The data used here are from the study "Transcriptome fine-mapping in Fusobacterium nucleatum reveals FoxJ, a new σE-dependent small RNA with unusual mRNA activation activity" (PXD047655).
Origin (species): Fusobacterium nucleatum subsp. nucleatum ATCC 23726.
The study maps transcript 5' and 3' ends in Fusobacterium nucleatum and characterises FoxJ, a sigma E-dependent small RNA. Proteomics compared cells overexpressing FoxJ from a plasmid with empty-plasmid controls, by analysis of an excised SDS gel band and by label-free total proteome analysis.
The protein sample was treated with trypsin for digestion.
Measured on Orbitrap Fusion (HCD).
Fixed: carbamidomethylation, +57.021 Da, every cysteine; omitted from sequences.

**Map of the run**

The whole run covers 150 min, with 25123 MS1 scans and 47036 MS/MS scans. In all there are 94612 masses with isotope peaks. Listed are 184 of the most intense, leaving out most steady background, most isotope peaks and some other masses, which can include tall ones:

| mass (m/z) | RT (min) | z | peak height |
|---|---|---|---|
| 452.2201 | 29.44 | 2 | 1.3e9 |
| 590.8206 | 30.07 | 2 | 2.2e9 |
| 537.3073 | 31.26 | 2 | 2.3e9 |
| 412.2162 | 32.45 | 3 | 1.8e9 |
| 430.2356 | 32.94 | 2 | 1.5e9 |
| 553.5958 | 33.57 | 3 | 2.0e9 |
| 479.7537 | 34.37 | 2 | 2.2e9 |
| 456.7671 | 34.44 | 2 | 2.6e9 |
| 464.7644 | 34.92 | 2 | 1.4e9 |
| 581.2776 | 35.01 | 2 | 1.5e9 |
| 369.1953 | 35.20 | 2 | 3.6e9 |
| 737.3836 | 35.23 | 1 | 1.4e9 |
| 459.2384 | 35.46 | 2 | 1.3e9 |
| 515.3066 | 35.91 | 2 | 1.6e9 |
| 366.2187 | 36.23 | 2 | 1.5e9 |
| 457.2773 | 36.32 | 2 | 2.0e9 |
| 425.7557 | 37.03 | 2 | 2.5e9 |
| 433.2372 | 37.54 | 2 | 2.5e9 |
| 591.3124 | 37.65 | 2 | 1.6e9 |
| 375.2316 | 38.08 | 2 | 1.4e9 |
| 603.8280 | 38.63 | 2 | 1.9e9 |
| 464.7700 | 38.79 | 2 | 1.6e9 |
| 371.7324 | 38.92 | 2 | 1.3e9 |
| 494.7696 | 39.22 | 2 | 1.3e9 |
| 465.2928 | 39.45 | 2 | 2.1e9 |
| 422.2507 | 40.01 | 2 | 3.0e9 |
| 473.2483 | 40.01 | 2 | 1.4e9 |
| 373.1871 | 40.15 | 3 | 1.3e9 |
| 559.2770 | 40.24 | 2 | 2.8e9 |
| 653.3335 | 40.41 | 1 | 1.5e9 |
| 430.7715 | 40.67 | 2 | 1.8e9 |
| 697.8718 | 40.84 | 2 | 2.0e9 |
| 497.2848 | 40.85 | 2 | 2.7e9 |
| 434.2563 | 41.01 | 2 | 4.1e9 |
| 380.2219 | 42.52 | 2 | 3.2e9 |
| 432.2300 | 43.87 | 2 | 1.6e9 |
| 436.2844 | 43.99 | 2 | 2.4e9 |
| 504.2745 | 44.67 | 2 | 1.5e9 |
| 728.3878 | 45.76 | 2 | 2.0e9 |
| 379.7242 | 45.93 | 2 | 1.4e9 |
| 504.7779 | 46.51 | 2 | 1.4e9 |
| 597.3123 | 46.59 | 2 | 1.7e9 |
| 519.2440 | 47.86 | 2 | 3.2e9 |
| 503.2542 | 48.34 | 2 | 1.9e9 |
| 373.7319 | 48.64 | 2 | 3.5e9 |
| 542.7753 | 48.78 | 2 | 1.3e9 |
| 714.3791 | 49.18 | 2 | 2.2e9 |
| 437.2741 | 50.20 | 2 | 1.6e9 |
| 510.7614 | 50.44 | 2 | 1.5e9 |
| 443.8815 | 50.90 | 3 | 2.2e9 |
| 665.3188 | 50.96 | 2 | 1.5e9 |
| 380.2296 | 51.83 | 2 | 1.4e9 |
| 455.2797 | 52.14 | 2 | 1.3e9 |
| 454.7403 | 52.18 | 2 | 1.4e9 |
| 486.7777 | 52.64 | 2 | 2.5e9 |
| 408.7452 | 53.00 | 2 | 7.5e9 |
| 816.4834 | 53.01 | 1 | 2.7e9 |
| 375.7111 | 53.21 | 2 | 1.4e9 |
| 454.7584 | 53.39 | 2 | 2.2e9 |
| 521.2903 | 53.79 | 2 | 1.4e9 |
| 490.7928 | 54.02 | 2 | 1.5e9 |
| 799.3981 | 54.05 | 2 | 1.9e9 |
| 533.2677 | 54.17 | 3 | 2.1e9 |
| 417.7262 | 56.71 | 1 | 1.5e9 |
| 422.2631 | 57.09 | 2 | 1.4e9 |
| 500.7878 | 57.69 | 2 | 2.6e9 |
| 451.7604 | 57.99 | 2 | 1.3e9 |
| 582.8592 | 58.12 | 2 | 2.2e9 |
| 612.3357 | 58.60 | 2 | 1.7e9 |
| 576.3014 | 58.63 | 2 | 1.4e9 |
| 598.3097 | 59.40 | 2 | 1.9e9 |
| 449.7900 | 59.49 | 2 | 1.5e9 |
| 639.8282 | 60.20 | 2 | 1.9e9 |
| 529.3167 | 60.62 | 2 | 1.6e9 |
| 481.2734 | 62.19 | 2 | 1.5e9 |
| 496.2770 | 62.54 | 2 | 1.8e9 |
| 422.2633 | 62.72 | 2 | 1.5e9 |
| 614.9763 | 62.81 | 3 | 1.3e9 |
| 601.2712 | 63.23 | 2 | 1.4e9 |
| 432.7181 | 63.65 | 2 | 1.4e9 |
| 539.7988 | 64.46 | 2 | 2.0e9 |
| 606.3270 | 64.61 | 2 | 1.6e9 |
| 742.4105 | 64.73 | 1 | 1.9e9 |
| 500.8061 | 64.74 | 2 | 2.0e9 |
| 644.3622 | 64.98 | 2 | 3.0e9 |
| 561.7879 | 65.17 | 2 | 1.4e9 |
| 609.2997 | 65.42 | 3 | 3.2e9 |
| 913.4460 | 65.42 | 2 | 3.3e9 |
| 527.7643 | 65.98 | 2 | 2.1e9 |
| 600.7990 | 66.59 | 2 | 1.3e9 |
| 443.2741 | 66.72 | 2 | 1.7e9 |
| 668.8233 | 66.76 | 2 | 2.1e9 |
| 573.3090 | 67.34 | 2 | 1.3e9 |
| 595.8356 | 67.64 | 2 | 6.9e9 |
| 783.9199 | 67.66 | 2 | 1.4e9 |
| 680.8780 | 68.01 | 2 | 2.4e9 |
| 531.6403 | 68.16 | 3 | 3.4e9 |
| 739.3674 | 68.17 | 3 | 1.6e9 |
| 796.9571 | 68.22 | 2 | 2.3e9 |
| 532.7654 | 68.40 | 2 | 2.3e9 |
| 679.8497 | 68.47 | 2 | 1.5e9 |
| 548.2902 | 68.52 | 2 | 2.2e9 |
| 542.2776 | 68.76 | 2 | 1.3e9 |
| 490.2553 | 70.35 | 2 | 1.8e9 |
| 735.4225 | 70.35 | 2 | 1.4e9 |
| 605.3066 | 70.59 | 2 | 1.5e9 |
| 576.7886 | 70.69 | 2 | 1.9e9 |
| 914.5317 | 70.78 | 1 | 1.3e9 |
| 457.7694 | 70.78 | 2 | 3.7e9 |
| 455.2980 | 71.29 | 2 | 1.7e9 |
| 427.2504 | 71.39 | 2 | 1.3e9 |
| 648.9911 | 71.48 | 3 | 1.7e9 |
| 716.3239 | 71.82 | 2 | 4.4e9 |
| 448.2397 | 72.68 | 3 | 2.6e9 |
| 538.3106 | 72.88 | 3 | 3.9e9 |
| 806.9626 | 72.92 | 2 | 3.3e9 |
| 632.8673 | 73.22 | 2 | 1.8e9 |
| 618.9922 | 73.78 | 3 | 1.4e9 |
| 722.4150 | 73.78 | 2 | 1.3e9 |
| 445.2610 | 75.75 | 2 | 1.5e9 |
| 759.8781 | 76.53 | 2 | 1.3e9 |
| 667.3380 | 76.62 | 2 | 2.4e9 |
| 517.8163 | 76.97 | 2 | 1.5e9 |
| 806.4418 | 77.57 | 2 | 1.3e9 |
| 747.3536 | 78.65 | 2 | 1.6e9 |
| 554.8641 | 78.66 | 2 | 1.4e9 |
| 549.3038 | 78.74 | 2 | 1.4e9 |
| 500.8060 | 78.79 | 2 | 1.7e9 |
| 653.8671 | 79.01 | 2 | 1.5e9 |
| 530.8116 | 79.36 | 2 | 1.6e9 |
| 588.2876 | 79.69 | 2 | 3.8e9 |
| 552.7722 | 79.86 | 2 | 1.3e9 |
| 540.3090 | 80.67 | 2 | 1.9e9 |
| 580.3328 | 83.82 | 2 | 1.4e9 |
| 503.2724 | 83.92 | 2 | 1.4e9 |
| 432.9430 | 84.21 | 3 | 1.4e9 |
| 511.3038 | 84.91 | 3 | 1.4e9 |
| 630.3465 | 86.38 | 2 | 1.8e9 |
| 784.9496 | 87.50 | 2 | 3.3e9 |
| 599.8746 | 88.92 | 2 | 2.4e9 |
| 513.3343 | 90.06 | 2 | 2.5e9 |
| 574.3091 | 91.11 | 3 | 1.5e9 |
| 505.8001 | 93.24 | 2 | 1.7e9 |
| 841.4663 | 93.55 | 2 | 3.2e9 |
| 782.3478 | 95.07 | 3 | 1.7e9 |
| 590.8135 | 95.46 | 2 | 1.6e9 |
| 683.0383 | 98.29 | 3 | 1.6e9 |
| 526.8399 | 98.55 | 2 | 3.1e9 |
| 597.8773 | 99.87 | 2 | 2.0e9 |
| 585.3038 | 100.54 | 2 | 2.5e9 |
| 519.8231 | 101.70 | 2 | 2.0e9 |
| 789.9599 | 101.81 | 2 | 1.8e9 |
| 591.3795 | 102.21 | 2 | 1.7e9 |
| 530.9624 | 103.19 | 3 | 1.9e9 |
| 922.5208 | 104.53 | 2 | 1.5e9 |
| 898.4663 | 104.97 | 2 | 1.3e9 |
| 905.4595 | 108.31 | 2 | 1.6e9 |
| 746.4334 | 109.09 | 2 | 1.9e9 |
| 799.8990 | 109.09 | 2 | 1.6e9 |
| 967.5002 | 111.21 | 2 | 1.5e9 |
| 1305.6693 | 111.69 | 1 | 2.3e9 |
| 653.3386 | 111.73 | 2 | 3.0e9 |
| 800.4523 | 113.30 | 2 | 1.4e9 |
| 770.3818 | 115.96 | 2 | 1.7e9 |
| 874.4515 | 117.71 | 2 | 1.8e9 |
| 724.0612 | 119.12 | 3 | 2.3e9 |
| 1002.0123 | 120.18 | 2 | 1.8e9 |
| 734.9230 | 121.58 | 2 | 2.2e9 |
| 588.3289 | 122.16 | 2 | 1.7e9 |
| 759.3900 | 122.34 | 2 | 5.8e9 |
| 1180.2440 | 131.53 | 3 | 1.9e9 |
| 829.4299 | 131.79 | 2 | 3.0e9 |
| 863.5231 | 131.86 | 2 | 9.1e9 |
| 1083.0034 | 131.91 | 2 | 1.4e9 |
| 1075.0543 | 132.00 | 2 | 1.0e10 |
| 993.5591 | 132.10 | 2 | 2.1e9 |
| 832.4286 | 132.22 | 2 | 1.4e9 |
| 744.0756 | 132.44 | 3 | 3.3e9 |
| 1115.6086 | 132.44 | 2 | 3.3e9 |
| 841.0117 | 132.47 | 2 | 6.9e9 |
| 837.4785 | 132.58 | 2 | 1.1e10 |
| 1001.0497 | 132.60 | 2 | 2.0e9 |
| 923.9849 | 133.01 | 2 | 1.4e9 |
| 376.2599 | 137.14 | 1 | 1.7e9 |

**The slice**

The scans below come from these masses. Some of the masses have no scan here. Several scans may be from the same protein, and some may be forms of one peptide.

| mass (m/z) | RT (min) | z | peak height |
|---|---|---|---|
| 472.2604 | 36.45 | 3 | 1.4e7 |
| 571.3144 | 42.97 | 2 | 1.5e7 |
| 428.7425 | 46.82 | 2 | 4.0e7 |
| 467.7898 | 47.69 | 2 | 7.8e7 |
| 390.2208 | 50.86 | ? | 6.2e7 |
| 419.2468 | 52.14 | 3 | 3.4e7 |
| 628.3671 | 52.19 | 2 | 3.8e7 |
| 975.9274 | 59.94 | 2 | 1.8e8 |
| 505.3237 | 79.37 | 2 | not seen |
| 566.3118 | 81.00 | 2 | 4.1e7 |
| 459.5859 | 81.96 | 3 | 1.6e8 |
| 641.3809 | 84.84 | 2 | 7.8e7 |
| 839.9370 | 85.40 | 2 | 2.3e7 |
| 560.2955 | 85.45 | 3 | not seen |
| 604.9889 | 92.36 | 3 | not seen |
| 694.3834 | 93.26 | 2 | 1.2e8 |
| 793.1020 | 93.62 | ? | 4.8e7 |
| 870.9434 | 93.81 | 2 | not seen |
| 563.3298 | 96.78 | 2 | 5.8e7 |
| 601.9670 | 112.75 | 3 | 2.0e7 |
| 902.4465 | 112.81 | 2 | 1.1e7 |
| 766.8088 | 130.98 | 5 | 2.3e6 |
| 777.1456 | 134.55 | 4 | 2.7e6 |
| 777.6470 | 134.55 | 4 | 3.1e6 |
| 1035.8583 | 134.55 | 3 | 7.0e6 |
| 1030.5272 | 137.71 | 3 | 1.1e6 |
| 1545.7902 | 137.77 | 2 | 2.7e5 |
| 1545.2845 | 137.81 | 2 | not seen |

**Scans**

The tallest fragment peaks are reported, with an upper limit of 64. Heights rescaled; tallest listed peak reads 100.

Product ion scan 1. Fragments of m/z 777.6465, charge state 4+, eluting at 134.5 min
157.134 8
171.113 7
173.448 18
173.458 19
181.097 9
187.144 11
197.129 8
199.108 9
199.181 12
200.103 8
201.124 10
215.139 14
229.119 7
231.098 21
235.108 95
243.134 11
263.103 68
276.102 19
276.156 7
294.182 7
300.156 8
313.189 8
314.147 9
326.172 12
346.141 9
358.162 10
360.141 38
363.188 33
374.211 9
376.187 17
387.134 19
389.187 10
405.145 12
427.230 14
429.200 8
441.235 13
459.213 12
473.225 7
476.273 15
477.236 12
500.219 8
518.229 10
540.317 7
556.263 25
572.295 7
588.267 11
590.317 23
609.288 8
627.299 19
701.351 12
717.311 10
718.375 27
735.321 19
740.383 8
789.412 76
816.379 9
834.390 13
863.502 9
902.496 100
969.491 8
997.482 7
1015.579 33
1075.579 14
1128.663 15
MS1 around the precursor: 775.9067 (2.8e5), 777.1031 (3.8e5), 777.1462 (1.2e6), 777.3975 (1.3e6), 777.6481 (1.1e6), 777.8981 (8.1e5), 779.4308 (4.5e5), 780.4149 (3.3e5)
Peaks accounted for:
276.156	y2
363.188	y3
476.273	y4
590.317	y5
718.375	y6
789.412	y7
902.496	y8
1015.579	y9
1128.663	y10
263.103	b2
376.187	b3
477.236	b4
735.321	b6
834.390	b7
701.351	y6-NH3
588.267	b5-H2O
717.311	b6-H2O
816.379	b7-H2O
235.108	a2
187.144	internal-IT-CO
197.129	internal-IT-H2O
200.103	internal-AQ
201.124	internal-TV
215.139	internal-IT
229.119	internal-EV
231.098	internal-TE
243.134	internal-IE
276.102	internal-GAM(ox)
300.156	internal-DAI
313.189	internal-IAQ
314.147	internal-AQN
358.162	internal-EEV
360.141	internal-TEE
374.211	internal-M(ox)LI
389.187	internal-GAM(ox)L
405.145	internal-EGAM(ox)
427.230	internal-IAQN
429.200	internal-EDAI
459.213	internal-TEEV
473.225	internal-ITEE
Sequences that fit:
* DFITEEVITVEDAIEGAM(ox)LIIAQNISEK [99%]
From: a variant or close relative of Tex-like protein N-terminal domain protein (HMPREF0397_1448, D5RE13)

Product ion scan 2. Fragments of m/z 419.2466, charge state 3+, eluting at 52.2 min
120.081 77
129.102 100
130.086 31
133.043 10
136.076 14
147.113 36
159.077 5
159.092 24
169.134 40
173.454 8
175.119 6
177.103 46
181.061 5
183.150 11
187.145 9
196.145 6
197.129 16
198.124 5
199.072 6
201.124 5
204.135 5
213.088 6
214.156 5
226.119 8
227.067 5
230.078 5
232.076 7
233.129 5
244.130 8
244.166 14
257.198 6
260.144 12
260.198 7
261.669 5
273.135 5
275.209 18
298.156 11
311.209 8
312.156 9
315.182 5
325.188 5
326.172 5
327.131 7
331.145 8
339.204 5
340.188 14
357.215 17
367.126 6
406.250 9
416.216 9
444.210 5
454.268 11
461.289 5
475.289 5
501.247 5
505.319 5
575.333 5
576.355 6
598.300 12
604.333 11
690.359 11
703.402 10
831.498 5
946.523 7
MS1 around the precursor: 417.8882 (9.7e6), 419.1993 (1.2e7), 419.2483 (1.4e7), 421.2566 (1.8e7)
Peaks accounted for:
147.113	y1
260.198	y2
475.289	y4
604.333	y5
703.402	y6
831.498	y7
946.523	y8
129.102	y1-H2O
130.086	y1-NH3
183.150	a2
Sequences that fit:
* IPVDKVENTIK [99%]
From: Tex-like protein N-terminal domain protein (HMPREF0397_1448, D5RE13)

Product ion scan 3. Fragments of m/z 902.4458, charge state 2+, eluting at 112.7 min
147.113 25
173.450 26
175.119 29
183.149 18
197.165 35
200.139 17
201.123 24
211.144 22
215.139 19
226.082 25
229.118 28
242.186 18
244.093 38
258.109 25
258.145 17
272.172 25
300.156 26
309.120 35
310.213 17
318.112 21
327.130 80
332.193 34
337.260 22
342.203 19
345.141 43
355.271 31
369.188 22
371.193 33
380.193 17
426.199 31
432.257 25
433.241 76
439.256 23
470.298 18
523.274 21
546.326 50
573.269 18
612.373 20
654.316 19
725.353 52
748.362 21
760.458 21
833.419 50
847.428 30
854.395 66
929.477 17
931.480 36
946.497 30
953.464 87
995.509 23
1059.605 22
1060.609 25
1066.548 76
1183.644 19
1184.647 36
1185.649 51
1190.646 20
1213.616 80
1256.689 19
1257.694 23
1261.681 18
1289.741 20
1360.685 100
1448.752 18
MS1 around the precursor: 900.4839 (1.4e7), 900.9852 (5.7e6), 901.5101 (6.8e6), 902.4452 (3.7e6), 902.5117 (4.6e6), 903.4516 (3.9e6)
Peaks accounted for:
175.119	y1
272.172	y2
523.274	y4
654.316	y5
725.353	y6
854.395	y7
953.464	y8
1066.548	y9
1213.616	y10
1360.685	y11
244.093	b2
345.141	b3
369.188	y3-NH3
226.082	b2-H2O
327.130	b3-H2O
426.199	b4-H2O
573.269	b5-H2O
833.419	b7-H2O
201.123	internal-TV
229.118	internal-VE
300.156	internal-VEA
342.203	internal-LVE
Sequences that fit:
* ENTVFFLVEAMHNPR [99%]
From: Tex-like protein N-terminal domain protein (HMPREF0397_1448, D5RE13)

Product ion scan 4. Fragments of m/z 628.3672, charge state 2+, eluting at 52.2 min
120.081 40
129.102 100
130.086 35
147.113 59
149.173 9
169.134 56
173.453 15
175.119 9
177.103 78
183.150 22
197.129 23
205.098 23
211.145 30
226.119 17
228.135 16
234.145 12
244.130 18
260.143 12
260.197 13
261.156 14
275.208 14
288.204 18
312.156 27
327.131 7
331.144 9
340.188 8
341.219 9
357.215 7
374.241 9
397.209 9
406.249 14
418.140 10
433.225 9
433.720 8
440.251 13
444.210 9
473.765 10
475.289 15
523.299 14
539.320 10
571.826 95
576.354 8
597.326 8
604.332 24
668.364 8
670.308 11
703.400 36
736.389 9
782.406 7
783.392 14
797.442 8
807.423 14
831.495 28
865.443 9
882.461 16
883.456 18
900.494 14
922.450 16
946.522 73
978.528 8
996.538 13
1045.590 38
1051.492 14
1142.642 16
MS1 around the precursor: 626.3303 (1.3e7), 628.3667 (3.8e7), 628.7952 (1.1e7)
The same neutral mass as scan 2, in a different charge state and at about the same time. Shared peaks include that scan's y1, y2, y4, y5, y6, y7 and y8.
Peaks accounted for:
147.113	y1
260.197	y2
475.289	y4
604.332	y5
703.400	y6
831.495	y7
946.522	y8
473.765	y8²⁺
1045.590	y9
523.299	y9²⁺
1142.642	y10
571.826	y10²⁺
211.145	b2
996.538	b9
129.102	y1-H2O
130.086	y1-NH3
978.528	b9-H2O
183.150	a2
312.156	internal-PVD
357.215	internal-KVE
440.251	internal-PVDK
539.320	internal-PVDKV
668.364	internal-PVDKVE
Sequences that fit:
* IPVDKVENTIK [98%]
From: Tex-like protein N-terminal domain protein (HMPREF0397_1448, D5RE13)
Probably co-isolated: KGEEPELVLNK (2+), giving y2 261.156, y3 374.241, b4 444.210, b6 670.308, b7 783.392, b8 882.461

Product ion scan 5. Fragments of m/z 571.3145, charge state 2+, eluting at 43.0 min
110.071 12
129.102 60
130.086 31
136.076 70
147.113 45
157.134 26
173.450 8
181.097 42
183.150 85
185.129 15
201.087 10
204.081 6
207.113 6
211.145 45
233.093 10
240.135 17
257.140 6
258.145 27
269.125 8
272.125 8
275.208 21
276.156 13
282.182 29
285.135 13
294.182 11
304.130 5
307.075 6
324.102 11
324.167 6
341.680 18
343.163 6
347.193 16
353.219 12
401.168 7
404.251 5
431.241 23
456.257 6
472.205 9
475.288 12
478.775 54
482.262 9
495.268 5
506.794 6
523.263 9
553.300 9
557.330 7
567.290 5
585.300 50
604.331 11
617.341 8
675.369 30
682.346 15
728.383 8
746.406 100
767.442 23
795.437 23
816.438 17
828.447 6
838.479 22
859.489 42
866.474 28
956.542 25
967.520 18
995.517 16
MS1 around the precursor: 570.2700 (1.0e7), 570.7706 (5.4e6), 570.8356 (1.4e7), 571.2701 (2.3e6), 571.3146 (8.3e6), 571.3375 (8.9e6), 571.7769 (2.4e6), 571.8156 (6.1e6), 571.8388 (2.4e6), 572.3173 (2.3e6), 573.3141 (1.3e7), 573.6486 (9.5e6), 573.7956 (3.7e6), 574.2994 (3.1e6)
Peaks accounted for:
147.113	y1
276.156	y2
347.193	y3
557.330	y5
506.794	y9²⁺
456.257	b4
585.300	b5
682.346	b6
341.680	b6²⁺
795.437	b7
866.474	b8
995.517	b9
129.102	y1-H2O
130.086	y1-NH3
258.145	y2-H2O
269.125	b2-NH3
567.290	b5-H2O
767.442	a7
838.479	a8
967.520	a9
Sequences that fit:
* ERGLEPLAEK [99%]
From: Tex-like protein N-terminal domain protein (HMPREF0397_1448, D5RE13)
Probably co-isolated: LAPLAAEAEKK (2+), giving b2 185.129, y2 275.208, b3 282.182, y3 404.251, y4 475.288, y5 604.331, y6 675.369, y7 746.406, y8 859.489, y9 956.542

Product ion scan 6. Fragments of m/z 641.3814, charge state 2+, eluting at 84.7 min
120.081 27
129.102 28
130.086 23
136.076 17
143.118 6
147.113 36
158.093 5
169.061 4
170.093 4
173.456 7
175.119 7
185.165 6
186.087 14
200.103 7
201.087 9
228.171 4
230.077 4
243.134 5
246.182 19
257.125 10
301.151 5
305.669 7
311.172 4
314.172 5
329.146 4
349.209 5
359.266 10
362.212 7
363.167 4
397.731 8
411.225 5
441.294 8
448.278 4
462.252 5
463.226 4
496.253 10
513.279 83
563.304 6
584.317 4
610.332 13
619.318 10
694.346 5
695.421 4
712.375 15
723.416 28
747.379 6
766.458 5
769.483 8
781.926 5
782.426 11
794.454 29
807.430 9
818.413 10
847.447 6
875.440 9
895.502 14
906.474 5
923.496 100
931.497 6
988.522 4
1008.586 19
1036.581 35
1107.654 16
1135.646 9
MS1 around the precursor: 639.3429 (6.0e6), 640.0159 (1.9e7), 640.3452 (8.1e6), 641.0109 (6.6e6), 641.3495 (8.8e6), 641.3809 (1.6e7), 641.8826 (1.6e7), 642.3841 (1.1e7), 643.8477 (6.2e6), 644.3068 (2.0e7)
Peaks accounted for:
147.113	y1
246.182	y2
359.266	y3
769.483	y7
513.279	b4
610.332	b5
305.669	b5²⁺
723.416	b6
362.212	b6²⁺
794.454	b7
397.731	b7²⁺
923.496	b8
462.252	b8²⁺
1036.581	b9
1135.646	b10
129.102	y1-H2O
130.086	y1-NH3
228.171	y2-H2O
496.253	b4-NH3
906.474	b8-NH3
695.421	a6
766.458	a7
895.502	a8
1008.586	a9
1107.654	a10
201.087	internal-AE
243.134	internal-EL
314.172	internal-LAE
411.225	internal-PLAE
Sequences that fit:
* RIQDPLAELVK [99%]
From: Tex-like protein N-terminal domain protein (HMPREF0397_1448, D5RE13)
Probably co-isolated: RANAVAQYLIAQGVSSNR (3+), giving y1 175.119, y4 463.226, y6 619.318, y7 747.379, y8 818.413, y9 931.497

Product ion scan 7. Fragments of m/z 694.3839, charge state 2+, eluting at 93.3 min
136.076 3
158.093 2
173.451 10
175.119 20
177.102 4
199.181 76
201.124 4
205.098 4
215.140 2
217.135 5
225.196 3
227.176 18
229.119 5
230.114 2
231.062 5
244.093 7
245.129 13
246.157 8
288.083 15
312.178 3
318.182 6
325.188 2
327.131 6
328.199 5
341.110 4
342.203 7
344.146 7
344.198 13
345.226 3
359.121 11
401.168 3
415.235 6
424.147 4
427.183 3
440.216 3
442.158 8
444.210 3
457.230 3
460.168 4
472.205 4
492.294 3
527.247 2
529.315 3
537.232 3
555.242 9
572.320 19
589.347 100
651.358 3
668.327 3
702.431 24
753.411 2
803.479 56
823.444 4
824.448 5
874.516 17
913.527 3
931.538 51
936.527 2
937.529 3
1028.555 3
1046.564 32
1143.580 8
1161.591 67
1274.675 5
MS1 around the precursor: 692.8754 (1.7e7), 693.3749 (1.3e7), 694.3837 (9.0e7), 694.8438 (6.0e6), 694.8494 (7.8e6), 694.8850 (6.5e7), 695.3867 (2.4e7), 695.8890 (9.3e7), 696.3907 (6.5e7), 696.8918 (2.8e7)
Peaks accounted for:
175.119	y1
246.157	y2
345.226	y3
492.294	y4
589.347	y5
702.431	y6
803.479	y7
874.516	y8
931.538	y9
1046.564	y10
1161.591	y11
1274.675	y12
227.176	b2
342.203	b3
457.230	b4
158.093	y1-NH3
328.199	y3-NH3
572.320	y5-NH3
913.527	y9-H2O
1028.555	y10-H2O
1143.580	y11-H2O
668.327	b7-H2O
199.181	a2
201.124	internal-LD-CO
215.140	internal-TI
217.135	internal-PF-CO
229.119	internal-LD
230.114	internal-GAT
231.062	internal-DD
244.093	internal-DGA
245.129	internal-PF
288.083	internal-DDG
344.146	internal-LDD
344.198	internal-PFV
359.121	internal-DDGA
401.168	internal-LDDG
415.235	internal-PFVA
Sequences that fit:
* LLDDGATIPFVAR [99%]
From: Tex-like protein N-terminal domain protein (HMPREF0397_1448, D5RE13)
Probably co-isolated: GFLMIATPLEHR (2+), giving b2 205.098, y2 312.178, b3 318.182, y5 651.358, y7 823.444, y8 936.527

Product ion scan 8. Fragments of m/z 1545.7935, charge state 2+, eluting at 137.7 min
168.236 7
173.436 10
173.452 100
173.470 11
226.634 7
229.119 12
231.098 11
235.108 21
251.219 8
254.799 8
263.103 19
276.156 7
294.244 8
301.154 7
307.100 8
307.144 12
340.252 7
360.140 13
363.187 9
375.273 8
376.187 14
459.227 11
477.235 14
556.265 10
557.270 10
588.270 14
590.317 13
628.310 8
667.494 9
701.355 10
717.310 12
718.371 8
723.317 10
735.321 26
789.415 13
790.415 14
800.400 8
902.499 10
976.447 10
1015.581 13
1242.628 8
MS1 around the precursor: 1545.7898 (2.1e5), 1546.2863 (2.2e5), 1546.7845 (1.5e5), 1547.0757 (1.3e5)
Peaks accounted for:
276.156	y2
363.187	y3
590.317	y5
718.371	y6
789.415	y7
902.499	y8
1015.581	y9
263.103	b2
376.187	b3
477.235	b4
735.321	b6
701.355	y6-NH3
459.227	b4-H2O
588.270	b5-H2O
717.310	b6-H2O
235.108	a2
229.119	internal-EV
231.098	internal-TE
360.140	internal-TEE
556.265	internal-PTIED
557.270	internal-PTIED 13C
790.415	y7 13C
Sequences that fit:
* DFITEEVPTIEDAIEGAMLIIAQNISEK selected as M+1 [90%]
From: Tex-like protein N-terminal domain protein (HMPREF0397_1448, D5RE13)

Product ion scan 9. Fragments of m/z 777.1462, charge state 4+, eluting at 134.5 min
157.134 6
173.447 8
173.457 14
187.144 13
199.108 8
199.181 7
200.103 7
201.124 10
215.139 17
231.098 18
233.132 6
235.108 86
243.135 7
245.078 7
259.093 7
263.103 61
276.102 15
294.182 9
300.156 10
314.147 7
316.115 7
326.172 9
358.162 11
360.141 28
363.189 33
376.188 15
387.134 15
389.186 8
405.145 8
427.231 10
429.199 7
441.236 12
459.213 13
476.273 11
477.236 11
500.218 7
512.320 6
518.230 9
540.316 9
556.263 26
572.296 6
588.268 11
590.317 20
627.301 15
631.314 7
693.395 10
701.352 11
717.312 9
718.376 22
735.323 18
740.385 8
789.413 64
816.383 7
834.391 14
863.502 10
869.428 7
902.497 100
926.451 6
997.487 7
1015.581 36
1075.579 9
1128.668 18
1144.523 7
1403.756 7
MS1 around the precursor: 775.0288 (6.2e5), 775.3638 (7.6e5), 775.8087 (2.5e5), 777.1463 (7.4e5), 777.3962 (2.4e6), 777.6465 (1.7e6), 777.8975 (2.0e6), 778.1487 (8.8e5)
Peaks accounted for:
363.189	y3
476.273	y4
590.317	y5
718.376	y6
789.413	y7
902.497	y8
1015.581	y9
1128.668	y10
1403.756	y13
263.103	b2
376.188	b3
477.236	b4
735.323	b6
834.391	b7
701.352	y6-NH3
588.268	b5-H2O
717.312	b6-H2O
816.383	b7-H2O
235.108	a2
187.144	internal-IT-CO
199.108	internal-PT
200.103	internal-AQ
201.124	internal-IS
215.139	internal-IT
231.098	internal-TE
243.135	internal-IE
245.078	internal-ED
259.093	internal-EE
276.102	internal-GAM(ox)
300.156	internal-DAI
314.147	internal-AQN
316.115	internal-EDA
326.172	internal-EVP
358.162	internal-EEV
360.141	internal-TEE
389.186	internal-GAM(ox)L
405.145	internal-EGAM(ox)
427.231	internal-IAQN
429.199	internal-IEDA
441.236	internal-PTIE
459.213	internal-TEEV
556.263	internal-PTIED
627.301	internal-PTIEDA
Sequences that fit:
* DFITEEVPTIEDAIEGAM(ox)LIIAQNISEK [99%]
From: Tex-like protein N-terminal domain protein (HMPREF0397_1448, D5RE13)

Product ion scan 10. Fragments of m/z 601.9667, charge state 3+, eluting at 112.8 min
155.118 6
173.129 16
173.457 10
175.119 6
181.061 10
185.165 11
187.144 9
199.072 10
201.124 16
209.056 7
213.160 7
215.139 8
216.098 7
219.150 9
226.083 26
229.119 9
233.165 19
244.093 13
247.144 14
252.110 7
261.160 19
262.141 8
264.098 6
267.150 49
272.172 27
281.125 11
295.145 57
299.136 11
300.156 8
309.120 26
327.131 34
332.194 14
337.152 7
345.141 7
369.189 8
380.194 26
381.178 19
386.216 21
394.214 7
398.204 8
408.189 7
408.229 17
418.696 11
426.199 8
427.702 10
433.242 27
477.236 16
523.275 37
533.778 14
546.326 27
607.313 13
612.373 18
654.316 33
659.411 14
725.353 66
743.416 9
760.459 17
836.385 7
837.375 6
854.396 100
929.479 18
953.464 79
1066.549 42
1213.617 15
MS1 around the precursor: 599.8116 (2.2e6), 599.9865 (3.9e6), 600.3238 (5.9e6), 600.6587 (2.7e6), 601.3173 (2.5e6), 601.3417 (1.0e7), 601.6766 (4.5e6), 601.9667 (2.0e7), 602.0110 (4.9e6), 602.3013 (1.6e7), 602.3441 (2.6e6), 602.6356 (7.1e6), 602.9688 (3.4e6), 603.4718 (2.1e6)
Same neutral mass as scan 3, in a different charge state and at about the same time. The peaks in common include that scan's y2, y4, y5, y6, y7, y8, y9 and y10.
Peaks accounted for:
175.119	y1
272.172	y2
386.216	y3
523.275	y4
262.141	y4²⁺
654.316	y5
725.353	y6
854.396	y7
427.702	y7²⁺
953.464	y8
477.236	y8²⁺
1066.549	y9
533.778	y9²⁺
1213.617	y10
607.313	y10²⁺
244.093	b2
345.141	b3
369.189	y3-NH3
836.385	y7-H2O
837.375	y7-NH3
418.696	y7-H2O²⁺
226.083	b2-H2O
327.131	b3-H2O
426.199	b4-H2O
216.098	a2
173.129	internal-TV-CO
185.165	internal-LV-CO
201.124	internal-TV
213.160	internal-LV
219.150	internal-VF-CO
229.119	internal-VE
233.165	internal-FL-CO
247.144	internal-VF
252.110	internal-HN
261.160	internal-FL
267.150	internal-FF-CO
295.145	internal-FF
300.156	internal-VEA
394.214	internal-VFF
408.229	internal-FFL
Sequences that fit:
* ENTVFFLVEAMHNPR [99%]
From: Tex-like protein N-terminal domain protein (HMPREF0397_1448, D5RE13)

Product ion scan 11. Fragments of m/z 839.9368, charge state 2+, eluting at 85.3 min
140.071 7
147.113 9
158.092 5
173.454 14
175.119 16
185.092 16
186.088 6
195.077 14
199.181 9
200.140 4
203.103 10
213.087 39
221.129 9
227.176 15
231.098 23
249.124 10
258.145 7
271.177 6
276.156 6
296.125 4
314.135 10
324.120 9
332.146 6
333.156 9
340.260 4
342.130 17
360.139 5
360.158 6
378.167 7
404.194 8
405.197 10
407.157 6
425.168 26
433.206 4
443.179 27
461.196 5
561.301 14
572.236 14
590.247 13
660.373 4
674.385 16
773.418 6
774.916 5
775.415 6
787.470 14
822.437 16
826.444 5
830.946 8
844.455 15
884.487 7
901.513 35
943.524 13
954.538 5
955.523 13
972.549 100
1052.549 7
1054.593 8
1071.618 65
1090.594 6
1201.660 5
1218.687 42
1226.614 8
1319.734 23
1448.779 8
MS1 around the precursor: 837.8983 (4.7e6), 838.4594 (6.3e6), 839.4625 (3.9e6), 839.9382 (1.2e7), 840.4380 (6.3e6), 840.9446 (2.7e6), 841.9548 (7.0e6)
Peaks accounted for:
147.113	y1
276.156	y2
405.197	y3
561.301	y4
674.385	y5
787.470	y6
901.513	y7
972.549	y8
1071.618	y9
1218.687	y10
1319.734	y11
660.373	y11²⁺
1448.779	y12
775.415	y13²⁺
231.098	b2
360.139	b3
258.145	y2-H2O
884.487	y7-NH3
954.538	y8-H2O
955.523	y8-NH3
1054.593	y9-NH3
1201.660	y10-NH3
213.087	b2-H2O
342.130	b3-H2O
443.179	b4-H2O
590.247	b5-H2O
203.103	a2
332.146	a3
158.092	internal-AN-CO
186.088	internal-AN
199.181	internal-II-CO
221.129	internal-TF-CO
227.176	internal-II
249.124	internal-TF
360.158	internal-ETF-H2O
378.167	internal-ETF
Sequences that fit:
* ETETFVANIIREEK [99%]
From: Tex-like protein N-terminal domain protein (HMPREF0397_1448, D5RE13)

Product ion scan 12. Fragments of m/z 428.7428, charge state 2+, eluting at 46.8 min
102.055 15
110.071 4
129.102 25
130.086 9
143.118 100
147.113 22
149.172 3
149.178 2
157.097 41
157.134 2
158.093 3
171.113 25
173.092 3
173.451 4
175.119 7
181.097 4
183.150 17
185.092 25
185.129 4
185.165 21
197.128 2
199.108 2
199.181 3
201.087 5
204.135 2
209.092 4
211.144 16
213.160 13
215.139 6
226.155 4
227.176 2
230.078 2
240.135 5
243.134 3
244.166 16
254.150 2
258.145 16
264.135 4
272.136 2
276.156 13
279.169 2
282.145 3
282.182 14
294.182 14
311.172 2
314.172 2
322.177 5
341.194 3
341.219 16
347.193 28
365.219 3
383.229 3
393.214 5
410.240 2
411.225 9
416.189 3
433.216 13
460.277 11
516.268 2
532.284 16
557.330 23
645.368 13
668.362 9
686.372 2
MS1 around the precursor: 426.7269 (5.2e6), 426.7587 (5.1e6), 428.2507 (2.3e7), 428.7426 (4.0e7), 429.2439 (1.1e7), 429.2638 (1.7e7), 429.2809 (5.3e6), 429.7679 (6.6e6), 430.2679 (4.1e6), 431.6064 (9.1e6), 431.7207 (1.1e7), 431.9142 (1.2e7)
Against scan 5, this peptide measures about 285.14 Da lighter. Shared peaks include scan 5's y1, y2, y3 and y5. Moved by the same mass: that scan's b4 to 171.113 (b2 here).
Peaks accounted for:
147.113	y1
276.156	y2
347.193	y3
460.277	y4
557.330	y5
279.169	y5²⁺
686.372	y6
171.113	b2
129.102	y1-H2O
130.086	y1-NH3
258.145	y2-H2O
668.362	y6-H2O
282.145	b3-H2O
143.118	a2
282.182	internal-PLA
314.172	internal-LAE
411.225	internal-EPLA
102.055	immonium E
Sequences that fit:
* GLEPLAEK [99%]
From: Tex-like protein N-terminal domain protein (HMPREF0397_1448, D5RE13)

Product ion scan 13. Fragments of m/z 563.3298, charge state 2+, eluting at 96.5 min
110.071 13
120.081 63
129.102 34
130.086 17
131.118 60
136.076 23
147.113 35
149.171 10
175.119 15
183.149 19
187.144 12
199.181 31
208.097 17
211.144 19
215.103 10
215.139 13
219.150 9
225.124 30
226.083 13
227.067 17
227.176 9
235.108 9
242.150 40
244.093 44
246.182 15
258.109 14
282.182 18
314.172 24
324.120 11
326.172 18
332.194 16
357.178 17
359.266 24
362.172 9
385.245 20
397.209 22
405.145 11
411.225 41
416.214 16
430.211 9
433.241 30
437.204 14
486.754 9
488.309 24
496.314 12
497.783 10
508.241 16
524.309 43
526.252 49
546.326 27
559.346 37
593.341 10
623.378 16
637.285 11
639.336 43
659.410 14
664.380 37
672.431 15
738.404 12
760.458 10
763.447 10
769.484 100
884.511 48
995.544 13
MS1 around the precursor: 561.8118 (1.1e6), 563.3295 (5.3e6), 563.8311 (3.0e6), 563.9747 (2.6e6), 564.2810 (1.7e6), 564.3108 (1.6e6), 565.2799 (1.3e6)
Against scan 6, this peptide measures about 156.10 Da lighter. The peaks in common include scan 6's y1, y2, y3 and y7. Shifted by that mass: scan 6's b4 to 357.178 (b3 here).
Peaks accounted for:
147.113	y1
246.182	y2
359.266	y3
488.309	y4
559.346	y5
672.431	y6
769.484	y7
385.245	y7²⁺
884.511	y8
242.150	b2
357.178	b3
129.102	y1-H2O
130.086	y1-NH3
995.544	y9-NH3
497.783	y9-H2O²⁺
225.124	b2-NH3
437.204	b4-NH3
282.182	internal-PLA
314.172	internal-LAE
326.172	internal-DPL
397.209	internal-DPLA
411.225	internal-PLAE
524.309	internal-PLAEL
623.378	internal-PLAELV
Sequences that fit:
* IQDPLAELVK [99%]
From: Tex-like protein N-terminal domain protein (HMPREF0397_1448, D5RE13)

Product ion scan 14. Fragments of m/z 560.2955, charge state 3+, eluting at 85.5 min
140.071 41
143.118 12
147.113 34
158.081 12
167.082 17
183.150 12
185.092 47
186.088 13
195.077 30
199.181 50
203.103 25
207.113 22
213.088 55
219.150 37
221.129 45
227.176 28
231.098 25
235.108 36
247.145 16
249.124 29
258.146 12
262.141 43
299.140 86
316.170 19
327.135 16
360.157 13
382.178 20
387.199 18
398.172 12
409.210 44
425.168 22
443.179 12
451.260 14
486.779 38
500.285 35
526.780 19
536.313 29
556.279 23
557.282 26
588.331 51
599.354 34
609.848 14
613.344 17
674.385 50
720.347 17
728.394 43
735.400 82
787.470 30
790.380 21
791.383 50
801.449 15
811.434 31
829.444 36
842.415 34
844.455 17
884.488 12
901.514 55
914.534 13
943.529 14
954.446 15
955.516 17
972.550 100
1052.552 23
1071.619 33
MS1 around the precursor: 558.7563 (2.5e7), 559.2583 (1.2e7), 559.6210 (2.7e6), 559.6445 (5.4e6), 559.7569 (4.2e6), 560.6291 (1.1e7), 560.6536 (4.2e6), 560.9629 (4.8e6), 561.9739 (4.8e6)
Same neutral mass as scan 11, at another charge and at about the same time. The peaks in common include scan 11's b2, y1, y5, y6, y7, y8 and y9.
Peaks accounted for:
147.113	y1
203.103	y3²⁺
674.385	y5
787.470	y6
901.514	y7
451.260	y7²⁺
972.550	y8
486.779	y8²⁺
1071.619	y9
536.313	y9²⁺
609.848	y10²⁺
231.098	b2
258.146	y2-H2O
884.488	y7-NH3
955.516	y8-NH3
213.088	b2-H2O
443.179	b4-H2O
Sequences that fit:
* ETETFVANIIREEK [99%]
From: Tex-like protein N-terminal domain protein (HMPREF0397_1448, D5RE13)
Probably co-isolated: RTEIVETIFGMRPK (3+), giving b3 387.199, b4 500.285, y5 588.331, b5 599.354, b6 728.394, y6 735.400, b7 829.444

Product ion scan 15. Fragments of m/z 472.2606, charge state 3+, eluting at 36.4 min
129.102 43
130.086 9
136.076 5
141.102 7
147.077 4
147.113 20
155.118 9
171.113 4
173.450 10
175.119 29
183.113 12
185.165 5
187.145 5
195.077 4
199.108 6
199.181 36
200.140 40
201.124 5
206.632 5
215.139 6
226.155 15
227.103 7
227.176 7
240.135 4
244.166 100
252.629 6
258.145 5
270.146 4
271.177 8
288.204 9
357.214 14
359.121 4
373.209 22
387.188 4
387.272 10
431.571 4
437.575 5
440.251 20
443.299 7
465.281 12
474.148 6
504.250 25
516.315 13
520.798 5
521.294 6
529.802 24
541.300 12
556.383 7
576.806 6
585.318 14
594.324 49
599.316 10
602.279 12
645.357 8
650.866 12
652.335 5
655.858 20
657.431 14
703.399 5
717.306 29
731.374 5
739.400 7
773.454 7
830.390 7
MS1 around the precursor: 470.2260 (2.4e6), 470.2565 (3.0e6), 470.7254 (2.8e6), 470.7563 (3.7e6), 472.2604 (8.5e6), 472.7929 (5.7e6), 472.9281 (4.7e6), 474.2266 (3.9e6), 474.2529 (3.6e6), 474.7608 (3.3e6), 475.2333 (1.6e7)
Peaks accounted for:
175.119	y1
288.204	y2
387.272	y3
516.315	y4
645.357	y5
773.454	y6
465.281	y7²⁺
529.802	y8²⁺
594.324	y9²⁺
650.866	y10²⁺
271.177	y2-NH3
520.798	y8-H2O²⁺
521.294	y8-NH3²⁺
585.318	y9-H2O²⁺
200.140	a2
387.188	internal-KEE
Sequences that fit:
* NLEERKEEVIR [99%]
From: Tex-like protein N-terminal domain protein (HMPREF0397_1448, D5RE13)

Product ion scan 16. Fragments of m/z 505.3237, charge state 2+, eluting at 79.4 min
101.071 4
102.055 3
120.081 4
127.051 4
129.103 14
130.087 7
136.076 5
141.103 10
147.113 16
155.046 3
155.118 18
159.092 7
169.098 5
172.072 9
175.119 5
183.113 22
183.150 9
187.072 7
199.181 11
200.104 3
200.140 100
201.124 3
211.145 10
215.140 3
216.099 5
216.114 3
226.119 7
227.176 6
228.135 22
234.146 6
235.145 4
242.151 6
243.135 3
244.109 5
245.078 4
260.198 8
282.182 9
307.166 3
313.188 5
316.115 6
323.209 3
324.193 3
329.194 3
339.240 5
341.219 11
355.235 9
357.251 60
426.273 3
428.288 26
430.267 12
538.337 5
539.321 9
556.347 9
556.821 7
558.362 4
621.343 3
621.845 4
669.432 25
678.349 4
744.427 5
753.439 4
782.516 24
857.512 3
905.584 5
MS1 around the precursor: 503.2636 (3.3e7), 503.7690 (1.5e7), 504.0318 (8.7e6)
Peaks accounted for:
147.113	y1
260.198	y2
357.251	y3
428.288	y4
556.347	y5
669.432	y6
782.516	y7
228.135	b2
341.219	b3
129.103	y1-H2O
130.087	y1-NH3
339.240	y3-H2O
539.321	y5-NH3
323.209	b3-H2O
324.193	b3-NH3
200.140	a2
141.103	internal-AP-CO
169.098	internal-AP
183.150	internal-PL-CO
199.181	internal-LL-CO
200.104	internal-QA
211.145	internal-PL
227.176	internal-LL
242.151	internal-LQ
282.182	internal-APL
313.188	internal-LQA
355.235	internal-LLQ
426.273	internal-LLQA
101.071	immonium Q
Sequences that fit:
* NLLLQAPLK [99%]
From: Tex-like protein N-terminal domain protein (HMPREF0397_1448, D5RE13)

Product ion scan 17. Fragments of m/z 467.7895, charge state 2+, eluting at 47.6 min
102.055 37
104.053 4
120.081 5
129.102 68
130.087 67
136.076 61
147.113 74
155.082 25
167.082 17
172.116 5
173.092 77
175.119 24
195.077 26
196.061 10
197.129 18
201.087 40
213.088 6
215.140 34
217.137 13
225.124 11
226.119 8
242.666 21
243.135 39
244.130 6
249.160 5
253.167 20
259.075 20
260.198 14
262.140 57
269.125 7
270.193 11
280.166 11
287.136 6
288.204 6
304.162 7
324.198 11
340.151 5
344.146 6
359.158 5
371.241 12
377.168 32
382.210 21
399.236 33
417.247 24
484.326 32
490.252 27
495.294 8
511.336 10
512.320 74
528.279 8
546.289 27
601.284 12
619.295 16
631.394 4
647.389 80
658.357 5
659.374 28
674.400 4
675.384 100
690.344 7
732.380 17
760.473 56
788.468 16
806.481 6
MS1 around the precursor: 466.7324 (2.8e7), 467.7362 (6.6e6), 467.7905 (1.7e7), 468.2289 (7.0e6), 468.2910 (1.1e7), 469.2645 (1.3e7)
Peaks accounted for:
147.113	y1
260.198	y2
270.193	b2
399.236	b3
512.320	b4
675.384	b5
788.468	b6
129.102	y1-H2O
130.087	y1-NH3
253.167	b2-NH3
382.210	b3-NH3
495.294	b4-NH3
658.357	b5-NH3
371.241	a3
484.326	a4
647.389	a5
760.473	a6
102.055	immonium E
136.076	immonium Y
Sequences that fit:
* IREIYLK [98%]
From: Tex-like protein N-terminal domain protein (HMPREF0397_1448, D5RE13)
Probably co-isolated: AELELDDK (2+), giving b2 201.087, y2 262.140, y3 377.168, y4 490.252, y5 619.295, y6 732.380

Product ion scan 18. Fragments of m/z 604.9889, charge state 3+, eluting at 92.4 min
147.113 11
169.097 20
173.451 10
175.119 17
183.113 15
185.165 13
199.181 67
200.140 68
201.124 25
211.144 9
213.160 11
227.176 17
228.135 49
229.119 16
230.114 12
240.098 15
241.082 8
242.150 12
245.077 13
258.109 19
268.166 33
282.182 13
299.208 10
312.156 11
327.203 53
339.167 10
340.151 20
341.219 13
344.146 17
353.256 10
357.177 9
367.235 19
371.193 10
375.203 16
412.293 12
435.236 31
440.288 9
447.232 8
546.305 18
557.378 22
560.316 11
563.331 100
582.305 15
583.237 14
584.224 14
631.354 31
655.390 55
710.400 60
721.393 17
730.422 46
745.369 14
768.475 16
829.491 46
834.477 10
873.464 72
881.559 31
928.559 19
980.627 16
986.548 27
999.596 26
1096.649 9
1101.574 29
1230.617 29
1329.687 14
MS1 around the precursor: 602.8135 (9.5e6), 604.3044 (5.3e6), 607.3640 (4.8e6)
Peaks accounted for:
147.113	y1
563.331	y4
710.400	y5
873.464	y6
986.548	y7
1101.574	y8
1230.617	y9
1329.687	y10
227.176	b2
546.305	y4-NH3
199.181	a2
339.167	internal-QEV-H2O
344.146	internal-VED
357.177	internal-QEV
371.193	internal-LQE
Sequences that fit:
* ILQEVEDIYFPYRK [99%]
From: Tex-like protein N-terminal domain protein (HMPREF0397_1448, D5RE13)

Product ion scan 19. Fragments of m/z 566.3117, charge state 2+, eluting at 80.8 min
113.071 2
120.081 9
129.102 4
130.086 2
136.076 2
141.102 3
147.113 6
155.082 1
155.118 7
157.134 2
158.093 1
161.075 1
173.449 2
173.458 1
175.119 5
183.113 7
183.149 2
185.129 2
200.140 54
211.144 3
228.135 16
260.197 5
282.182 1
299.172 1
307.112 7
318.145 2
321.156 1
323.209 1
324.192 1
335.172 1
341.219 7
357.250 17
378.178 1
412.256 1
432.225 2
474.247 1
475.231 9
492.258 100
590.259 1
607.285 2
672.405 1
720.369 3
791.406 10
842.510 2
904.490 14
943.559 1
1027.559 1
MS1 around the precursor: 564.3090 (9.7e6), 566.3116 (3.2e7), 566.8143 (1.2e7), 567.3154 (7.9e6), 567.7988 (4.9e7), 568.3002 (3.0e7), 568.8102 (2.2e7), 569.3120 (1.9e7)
Peaks accounted for:
175.119	y1
492.258	y4
607.285	y5
720.369	y6
791.406	y7
904.490	y8
228.135	b2
341.219	b3
412.256	b4
158.093	y1-NH3
321.156	y2-NH3
378.178	y3-NH3
474.247	y4-H2O
475.231	y4-NH3
590.259	y5-NH3
323.209	b3-H2O
324.192	b3-NH3
200.140	a2
155.082	internal-PG
157.134	internal-LA-CO
185.129	internal-LA
318.145	internal-PGY
136.076	immonium Y
Sequences that fit:
* NILALDPGYR [99%]
From: Tex-like protein N-terminal domain protein (HMPREF0397_1448, D5RE13)

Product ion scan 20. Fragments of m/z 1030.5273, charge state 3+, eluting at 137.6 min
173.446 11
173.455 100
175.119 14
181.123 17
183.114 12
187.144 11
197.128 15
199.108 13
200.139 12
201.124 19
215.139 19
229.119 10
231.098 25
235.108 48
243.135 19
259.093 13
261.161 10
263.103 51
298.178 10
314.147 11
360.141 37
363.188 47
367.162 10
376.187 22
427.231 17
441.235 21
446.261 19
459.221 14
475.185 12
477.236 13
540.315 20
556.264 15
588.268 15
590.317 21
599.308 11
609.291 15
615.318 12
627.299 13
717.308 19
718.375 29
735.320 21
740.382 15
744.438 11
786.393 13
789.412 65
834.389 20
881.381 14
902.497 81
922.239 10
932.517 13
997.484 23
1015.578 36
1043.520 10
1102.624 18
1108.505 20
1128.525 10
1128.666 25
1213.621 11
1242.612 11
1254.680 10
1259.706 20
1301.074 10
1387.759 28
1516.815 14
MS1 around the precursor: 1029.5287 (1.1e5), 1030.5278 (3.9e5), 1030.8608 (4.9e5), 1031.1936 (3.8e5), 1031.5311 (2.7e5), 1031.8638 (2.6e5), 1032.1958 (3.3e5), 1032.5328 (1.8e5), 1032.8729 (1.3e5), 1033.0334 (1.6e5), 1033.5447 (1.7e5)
Against scan 9, the neutral mass is about 16.00 Da lighter. The peaks in common include that scan's b7, y3, y5, y6, y7, y8, y9 and y10. Moved by the same mass: that scan's y13 to 1387.759.
Peaks accounted for:
363.188	y3
590.317	y5
718.375	y6
789.412	y7
902.497	y8
1015.578	y9
1128.666	y10
1259.706	y11
1387.759	y13
1516.815	y14
263.103	b2
376.187	b3
477.236	b4
735.320	b6
834.389	b7
459.221	b4-H2O
588.268	b5-H2O
717.308	b6-H2O
235.108	a2
183.114	internal-IS-H2O
187.144	internal-IT-CO
197.128	internal-VP
199.108	internal-PT
201.124	internal-IS
215.139	internal-IT
229.119	internal-EV
231.098	internal-TE
243.135	internal-IE
259.093	internal-EE
261.161	internal-FI
298.178	internal-VPT
314.147	internal-AQN
360.141	internal-TEE
427.231	internal-IAQN
441.235	internal-PTIE
556.264	internal-PTIED
627.299	internal-PTIEDA
Sequences that fit:
* DFITEEVPTIEDAIEGAMLIIAQNISEK [99%]
From: Tex-like protein N-terminal domain protein (HMPREF0397_1448, D5RE13)

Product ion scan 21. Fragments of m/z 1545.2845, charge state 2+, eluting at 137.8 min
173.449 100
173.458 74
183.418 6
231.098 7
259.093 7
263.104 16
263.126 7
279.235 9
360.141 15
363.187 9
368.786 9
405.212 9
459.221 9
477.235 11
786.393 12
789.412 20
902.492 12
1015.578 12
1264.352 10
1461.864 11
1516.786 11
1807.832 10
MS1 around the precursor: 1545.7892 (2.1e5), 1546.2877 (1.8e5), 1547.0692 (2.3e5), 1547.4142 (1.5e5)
The same neutral mass as scan 20, in a different charge state and at about the same time. Shared peaks include scan 20's b2, b4, y3, y7, y8, y9 and y14.
Peaks accounted for:
363.187	y3
789.412	y7
902.492	y8
1015.578	y9
1516.786	y14
263.104	b2
477.235	b4
459.221	b4-H2O
360.141	internal-TEE
Sequences that fit:
* DFITEEVPTIEDAIEGAMLIIAQNISEK [90%]
From: Tex-like protein N-terminal domain protein (HMPREF0397_1448, D5RE13)

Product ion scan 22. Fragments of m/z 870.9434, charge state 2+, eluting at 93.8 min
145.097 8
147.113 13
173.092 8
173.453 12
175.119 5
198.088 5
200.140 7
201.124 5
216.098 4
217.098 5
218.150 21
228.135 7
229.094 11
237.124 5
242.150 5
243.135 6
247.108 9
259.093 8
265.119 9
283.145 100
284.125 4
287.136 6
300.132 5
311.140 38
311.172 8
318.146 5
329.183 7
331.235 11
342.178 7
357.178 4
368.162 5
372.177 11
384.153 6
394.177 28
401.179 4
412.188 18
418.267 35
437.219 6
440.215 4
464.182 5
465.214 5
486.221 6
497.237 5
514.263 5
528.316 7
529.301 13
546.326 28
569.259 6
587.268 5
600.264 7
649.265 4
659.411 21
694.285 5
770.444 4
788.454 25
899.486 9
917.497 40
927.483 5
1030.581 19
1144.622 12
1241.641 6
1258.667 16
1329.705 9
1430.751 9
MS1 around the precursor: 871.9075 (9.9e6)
Peaks accounted for:
147.113	y1
218.150	y2
331.235	y3
418.267	y4
546.326	y5
659.411	y6
788.454	y7
917.497	y8
1030.581	y9
1144.622	y10
1258.667	y11
1329.705	y12
1430.751	y13
311.140	b2
412.188	b3
200.140	y2-H2O
201.124	y2-NH3
528.316	y5-H2O
529.301	y5-NH3
770.444	y7-H2O
899.486	y8-H2O
1241.641	y11-NH3
394.177	b3-H2O
465.214	b4-H2O
694.285	b6-NH3
283.145	a2
145.097	internal-TA-CO
173.092	internal-TA
198.088	internal-QS-H2O
216.098	internal-QS
228.135	internal-NL
229.094	internal-NN
237.124	internal-YT-CO
242.150	internal-IQ
243.135	internal-LE
247.108	internal-YT-H2O
259.093	internal-EE
265.119	internal-YT
287.136	internal-TAN
300.132	internal-ANN
311.172	internal-IQS-H2O
329.183	internal-IQS
342.178	internal-NNL
357.178	internal-NLE
372.177	internal-LEE
401.179	internal-TANN
486.221	internal-NLEE
Sequences that fit:
* FYTANNLEEIQSLAK [99%]
From: Tex-like protein N-terminal domain protein (HMPREF0397_1448, D5RE13)

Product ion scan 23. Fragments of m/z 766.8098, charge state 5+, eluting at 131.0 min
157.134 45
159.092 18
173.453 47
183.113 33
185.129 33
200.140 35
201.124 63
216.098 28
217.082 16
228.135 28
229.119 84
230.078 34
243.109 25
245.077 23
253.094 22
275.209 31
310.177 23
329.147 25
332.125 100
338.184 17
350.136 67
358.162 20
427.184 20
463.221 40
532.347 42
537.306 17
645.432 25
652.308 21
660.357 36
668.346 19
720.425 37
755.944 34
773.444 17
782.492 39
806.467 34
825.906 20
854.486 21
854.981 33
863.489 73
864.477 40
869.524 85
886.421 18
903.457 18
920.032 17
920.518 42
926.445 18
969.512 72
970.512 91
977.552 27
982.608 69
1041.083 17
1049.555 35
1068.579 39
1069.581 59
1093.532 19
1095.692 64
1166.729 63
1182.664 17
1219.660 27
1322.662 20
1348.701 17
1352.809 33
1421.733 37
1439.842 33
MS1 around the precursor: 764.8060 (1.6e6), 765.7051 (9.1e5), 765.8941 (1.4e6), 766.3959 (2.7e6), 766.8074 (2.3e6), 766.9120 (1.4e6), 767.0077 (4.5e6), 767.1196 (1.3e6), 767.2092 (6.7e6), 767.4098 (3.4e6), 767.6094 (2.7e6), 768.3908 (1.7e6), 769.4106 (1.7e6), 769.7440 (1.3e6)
Peaks accounted for:
275.209	y2
532.347	y5
645.432	y6
782.492	y7
869.524	y8
982.608	y9
1095.692	y10
1166.729	y11
1352.809	y12
1439.842	y13
720.425	y13²⁺
755.944	y14²⁺
806.467	y15²⁺
863.489	y16²⁺
920.032	y17²⁺
1041.083	y20²⁺
229.119	b2
358.162	b3
886.421	b8
1322.662	b12
1421.733	b13
903.457	b17²⁺
854.486	y16-H2O²⁺
854.981	y16-NH3²⁺
427.184	b4-H2O
201.124	a2
157.134	internal-AL-CO
185.129	internal-AL
200.140	internal-NI-CO
216.098	internal-NT
217.082	internal-ES
228.135	internal-NI
230.078	internal-DN
243.109	internal-GAN
245.077	internal-DE
329.147	internal-DNV
338.184	internal-ISH
159.092	immonium W
Sequences that fit:
* LDESLDNVISHVVNNVGANINTASWALLSHISGIKK selected as M+1 [40%]
* LDESLDNVISHVVNN(deam)VGANINTASWALLSHISGIKK [35%]
* LDESLDNVISHVVN(deam)NVGANINTASWALLSHISGIKK [20%]
* LDESLDNVISHVVNNVGAN(deam)INTASWALLSHISGIKK [5%]
From: Tex-like protein N-terminal domain protein (HMPREF0397_1448, D5RE13)

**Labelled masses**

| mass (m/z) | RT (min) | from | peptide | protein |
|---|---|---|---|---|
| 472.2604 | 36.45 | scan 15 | NLEERKEEVIR | Tex-like protein N-terminal domain protein (D5RE13) |
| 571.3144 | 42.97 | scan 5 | ERGLEPLAEK | Tex-like protein N-terminal domain protein (D5RE13) |
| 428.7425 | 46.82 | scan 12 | GLEPLAEK | Tex-like protein N-terminal domain protein (D5RE13) |
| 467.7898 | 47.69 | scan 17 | IREIYLK | Tex-like protein N-terminal domain protein (D5RE13) |
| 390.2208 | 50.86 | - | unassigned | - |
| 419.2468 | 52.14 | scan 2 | IPVDKVENTIK | Tex-like protein N-terminal domain protein (D5RE13) |
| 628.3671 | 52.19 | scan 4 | IPVDKVENTIK | Tex-like protein N-terminal domain protein (D5RE13) |
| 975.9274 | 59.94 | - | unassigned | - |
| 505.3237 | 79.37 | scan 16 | NLLLQAPLK | Tex-like protein N-terminal domain protein (D5RE13) |
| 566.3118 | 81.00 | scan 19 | NILALDPGYR | Tex-like protein N-terminal domain protein (D5RE13) |
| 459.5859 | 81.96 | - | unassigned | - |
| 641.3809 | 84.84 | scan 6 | RIQDPLAELVK | Tex-like protein N-terminal domain protein (D5RE13) |
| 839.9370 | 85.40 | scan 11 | ETETFVANIIREEK | Tex-like protein N-terminal domain protein (D5RE13) |
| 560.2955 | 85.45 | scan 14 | ETETFVANIIREEK | Tex-like protein N-terminal domain protein (D5RE13) |
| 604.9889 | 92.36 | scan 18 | ILQEVEDIYFPYRK | Tex-like protein N-terminal domain protein (D5RE13) |
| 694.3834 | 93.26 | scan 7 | LLDDGATIPFVAR | Tex-like protein N-terminal domain protein (D5RE13) |
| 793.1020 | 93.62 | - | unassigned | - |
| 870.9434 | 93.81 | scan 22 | FYTANNLEEIQSLAK | Tex-like protein N-terminal domain protein (D5RE13) |
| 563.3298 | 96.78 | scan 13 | IQDPLAELVK | Tex-like protein N-terminal domain protein (D5RE13) |
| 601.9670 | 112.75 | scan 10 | ENTVFFLVEAMHNPR | Tex-like protein N-terminal domain protein (D5RE13) |
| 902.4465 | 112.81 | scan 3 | ENTVFFLVEAMHNPR | Tex-like protein N-terminal domain protein (D5RE13) |
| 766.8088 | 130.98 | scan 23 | LDESLDNVISHVVNNVGANINTASWALLSHISGIKK selected as M+1 (uncertain) | Tex-like protein N-terminal domain protein (D5RE13) |
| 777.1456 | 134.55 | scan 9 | DFITEEVPTIEDAIEGAM(ox)LIIAQNISEK | Tex-like protein N-terminal domain protein (D5RE13) |
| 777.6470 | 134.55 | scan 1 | DFITEEVITVEDAIEGAM(ox)LIIAQNISEK | a variant or close relative of Tex-like protein N-terminal domain protein (D5RE13) |
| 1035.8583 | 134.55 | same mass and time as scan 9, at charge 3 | DFITEEVPTIEDAIEGAM(ox)LIIAQNISEK | Tex-like protein N-terminal domain protein (D5RE13) |
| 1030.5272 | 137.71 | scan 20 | DFITEEVPTIEDAIEGAMLIIAQNISEK | Tex-like protein N-terminal domain protein (D5RE13) |
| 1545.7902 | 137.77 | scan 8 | DFITEEVPTIEDAIEGAMLIIAQNISEK selected as M+1 | Tex-like protein N-terminal domain protein (D5RE13) |
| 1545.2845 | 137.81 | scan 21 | DFITEEVPTIEDAIEGAMLIIAQNISEK | Tex-like protein N-terminal domain protein (D5RE13) |

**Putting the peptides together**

- Scans 1, 2, 3, 4, 5, 6, 7, 8, 9, 10, 11, 12, 13, 14, 15, 16, 17, 18, 19, 20, 21, 22 and 23: 17 peptides of Tex-like protein N-terminal domain protein (HMPREF0397_1448, D5RE13) or of its close relatives.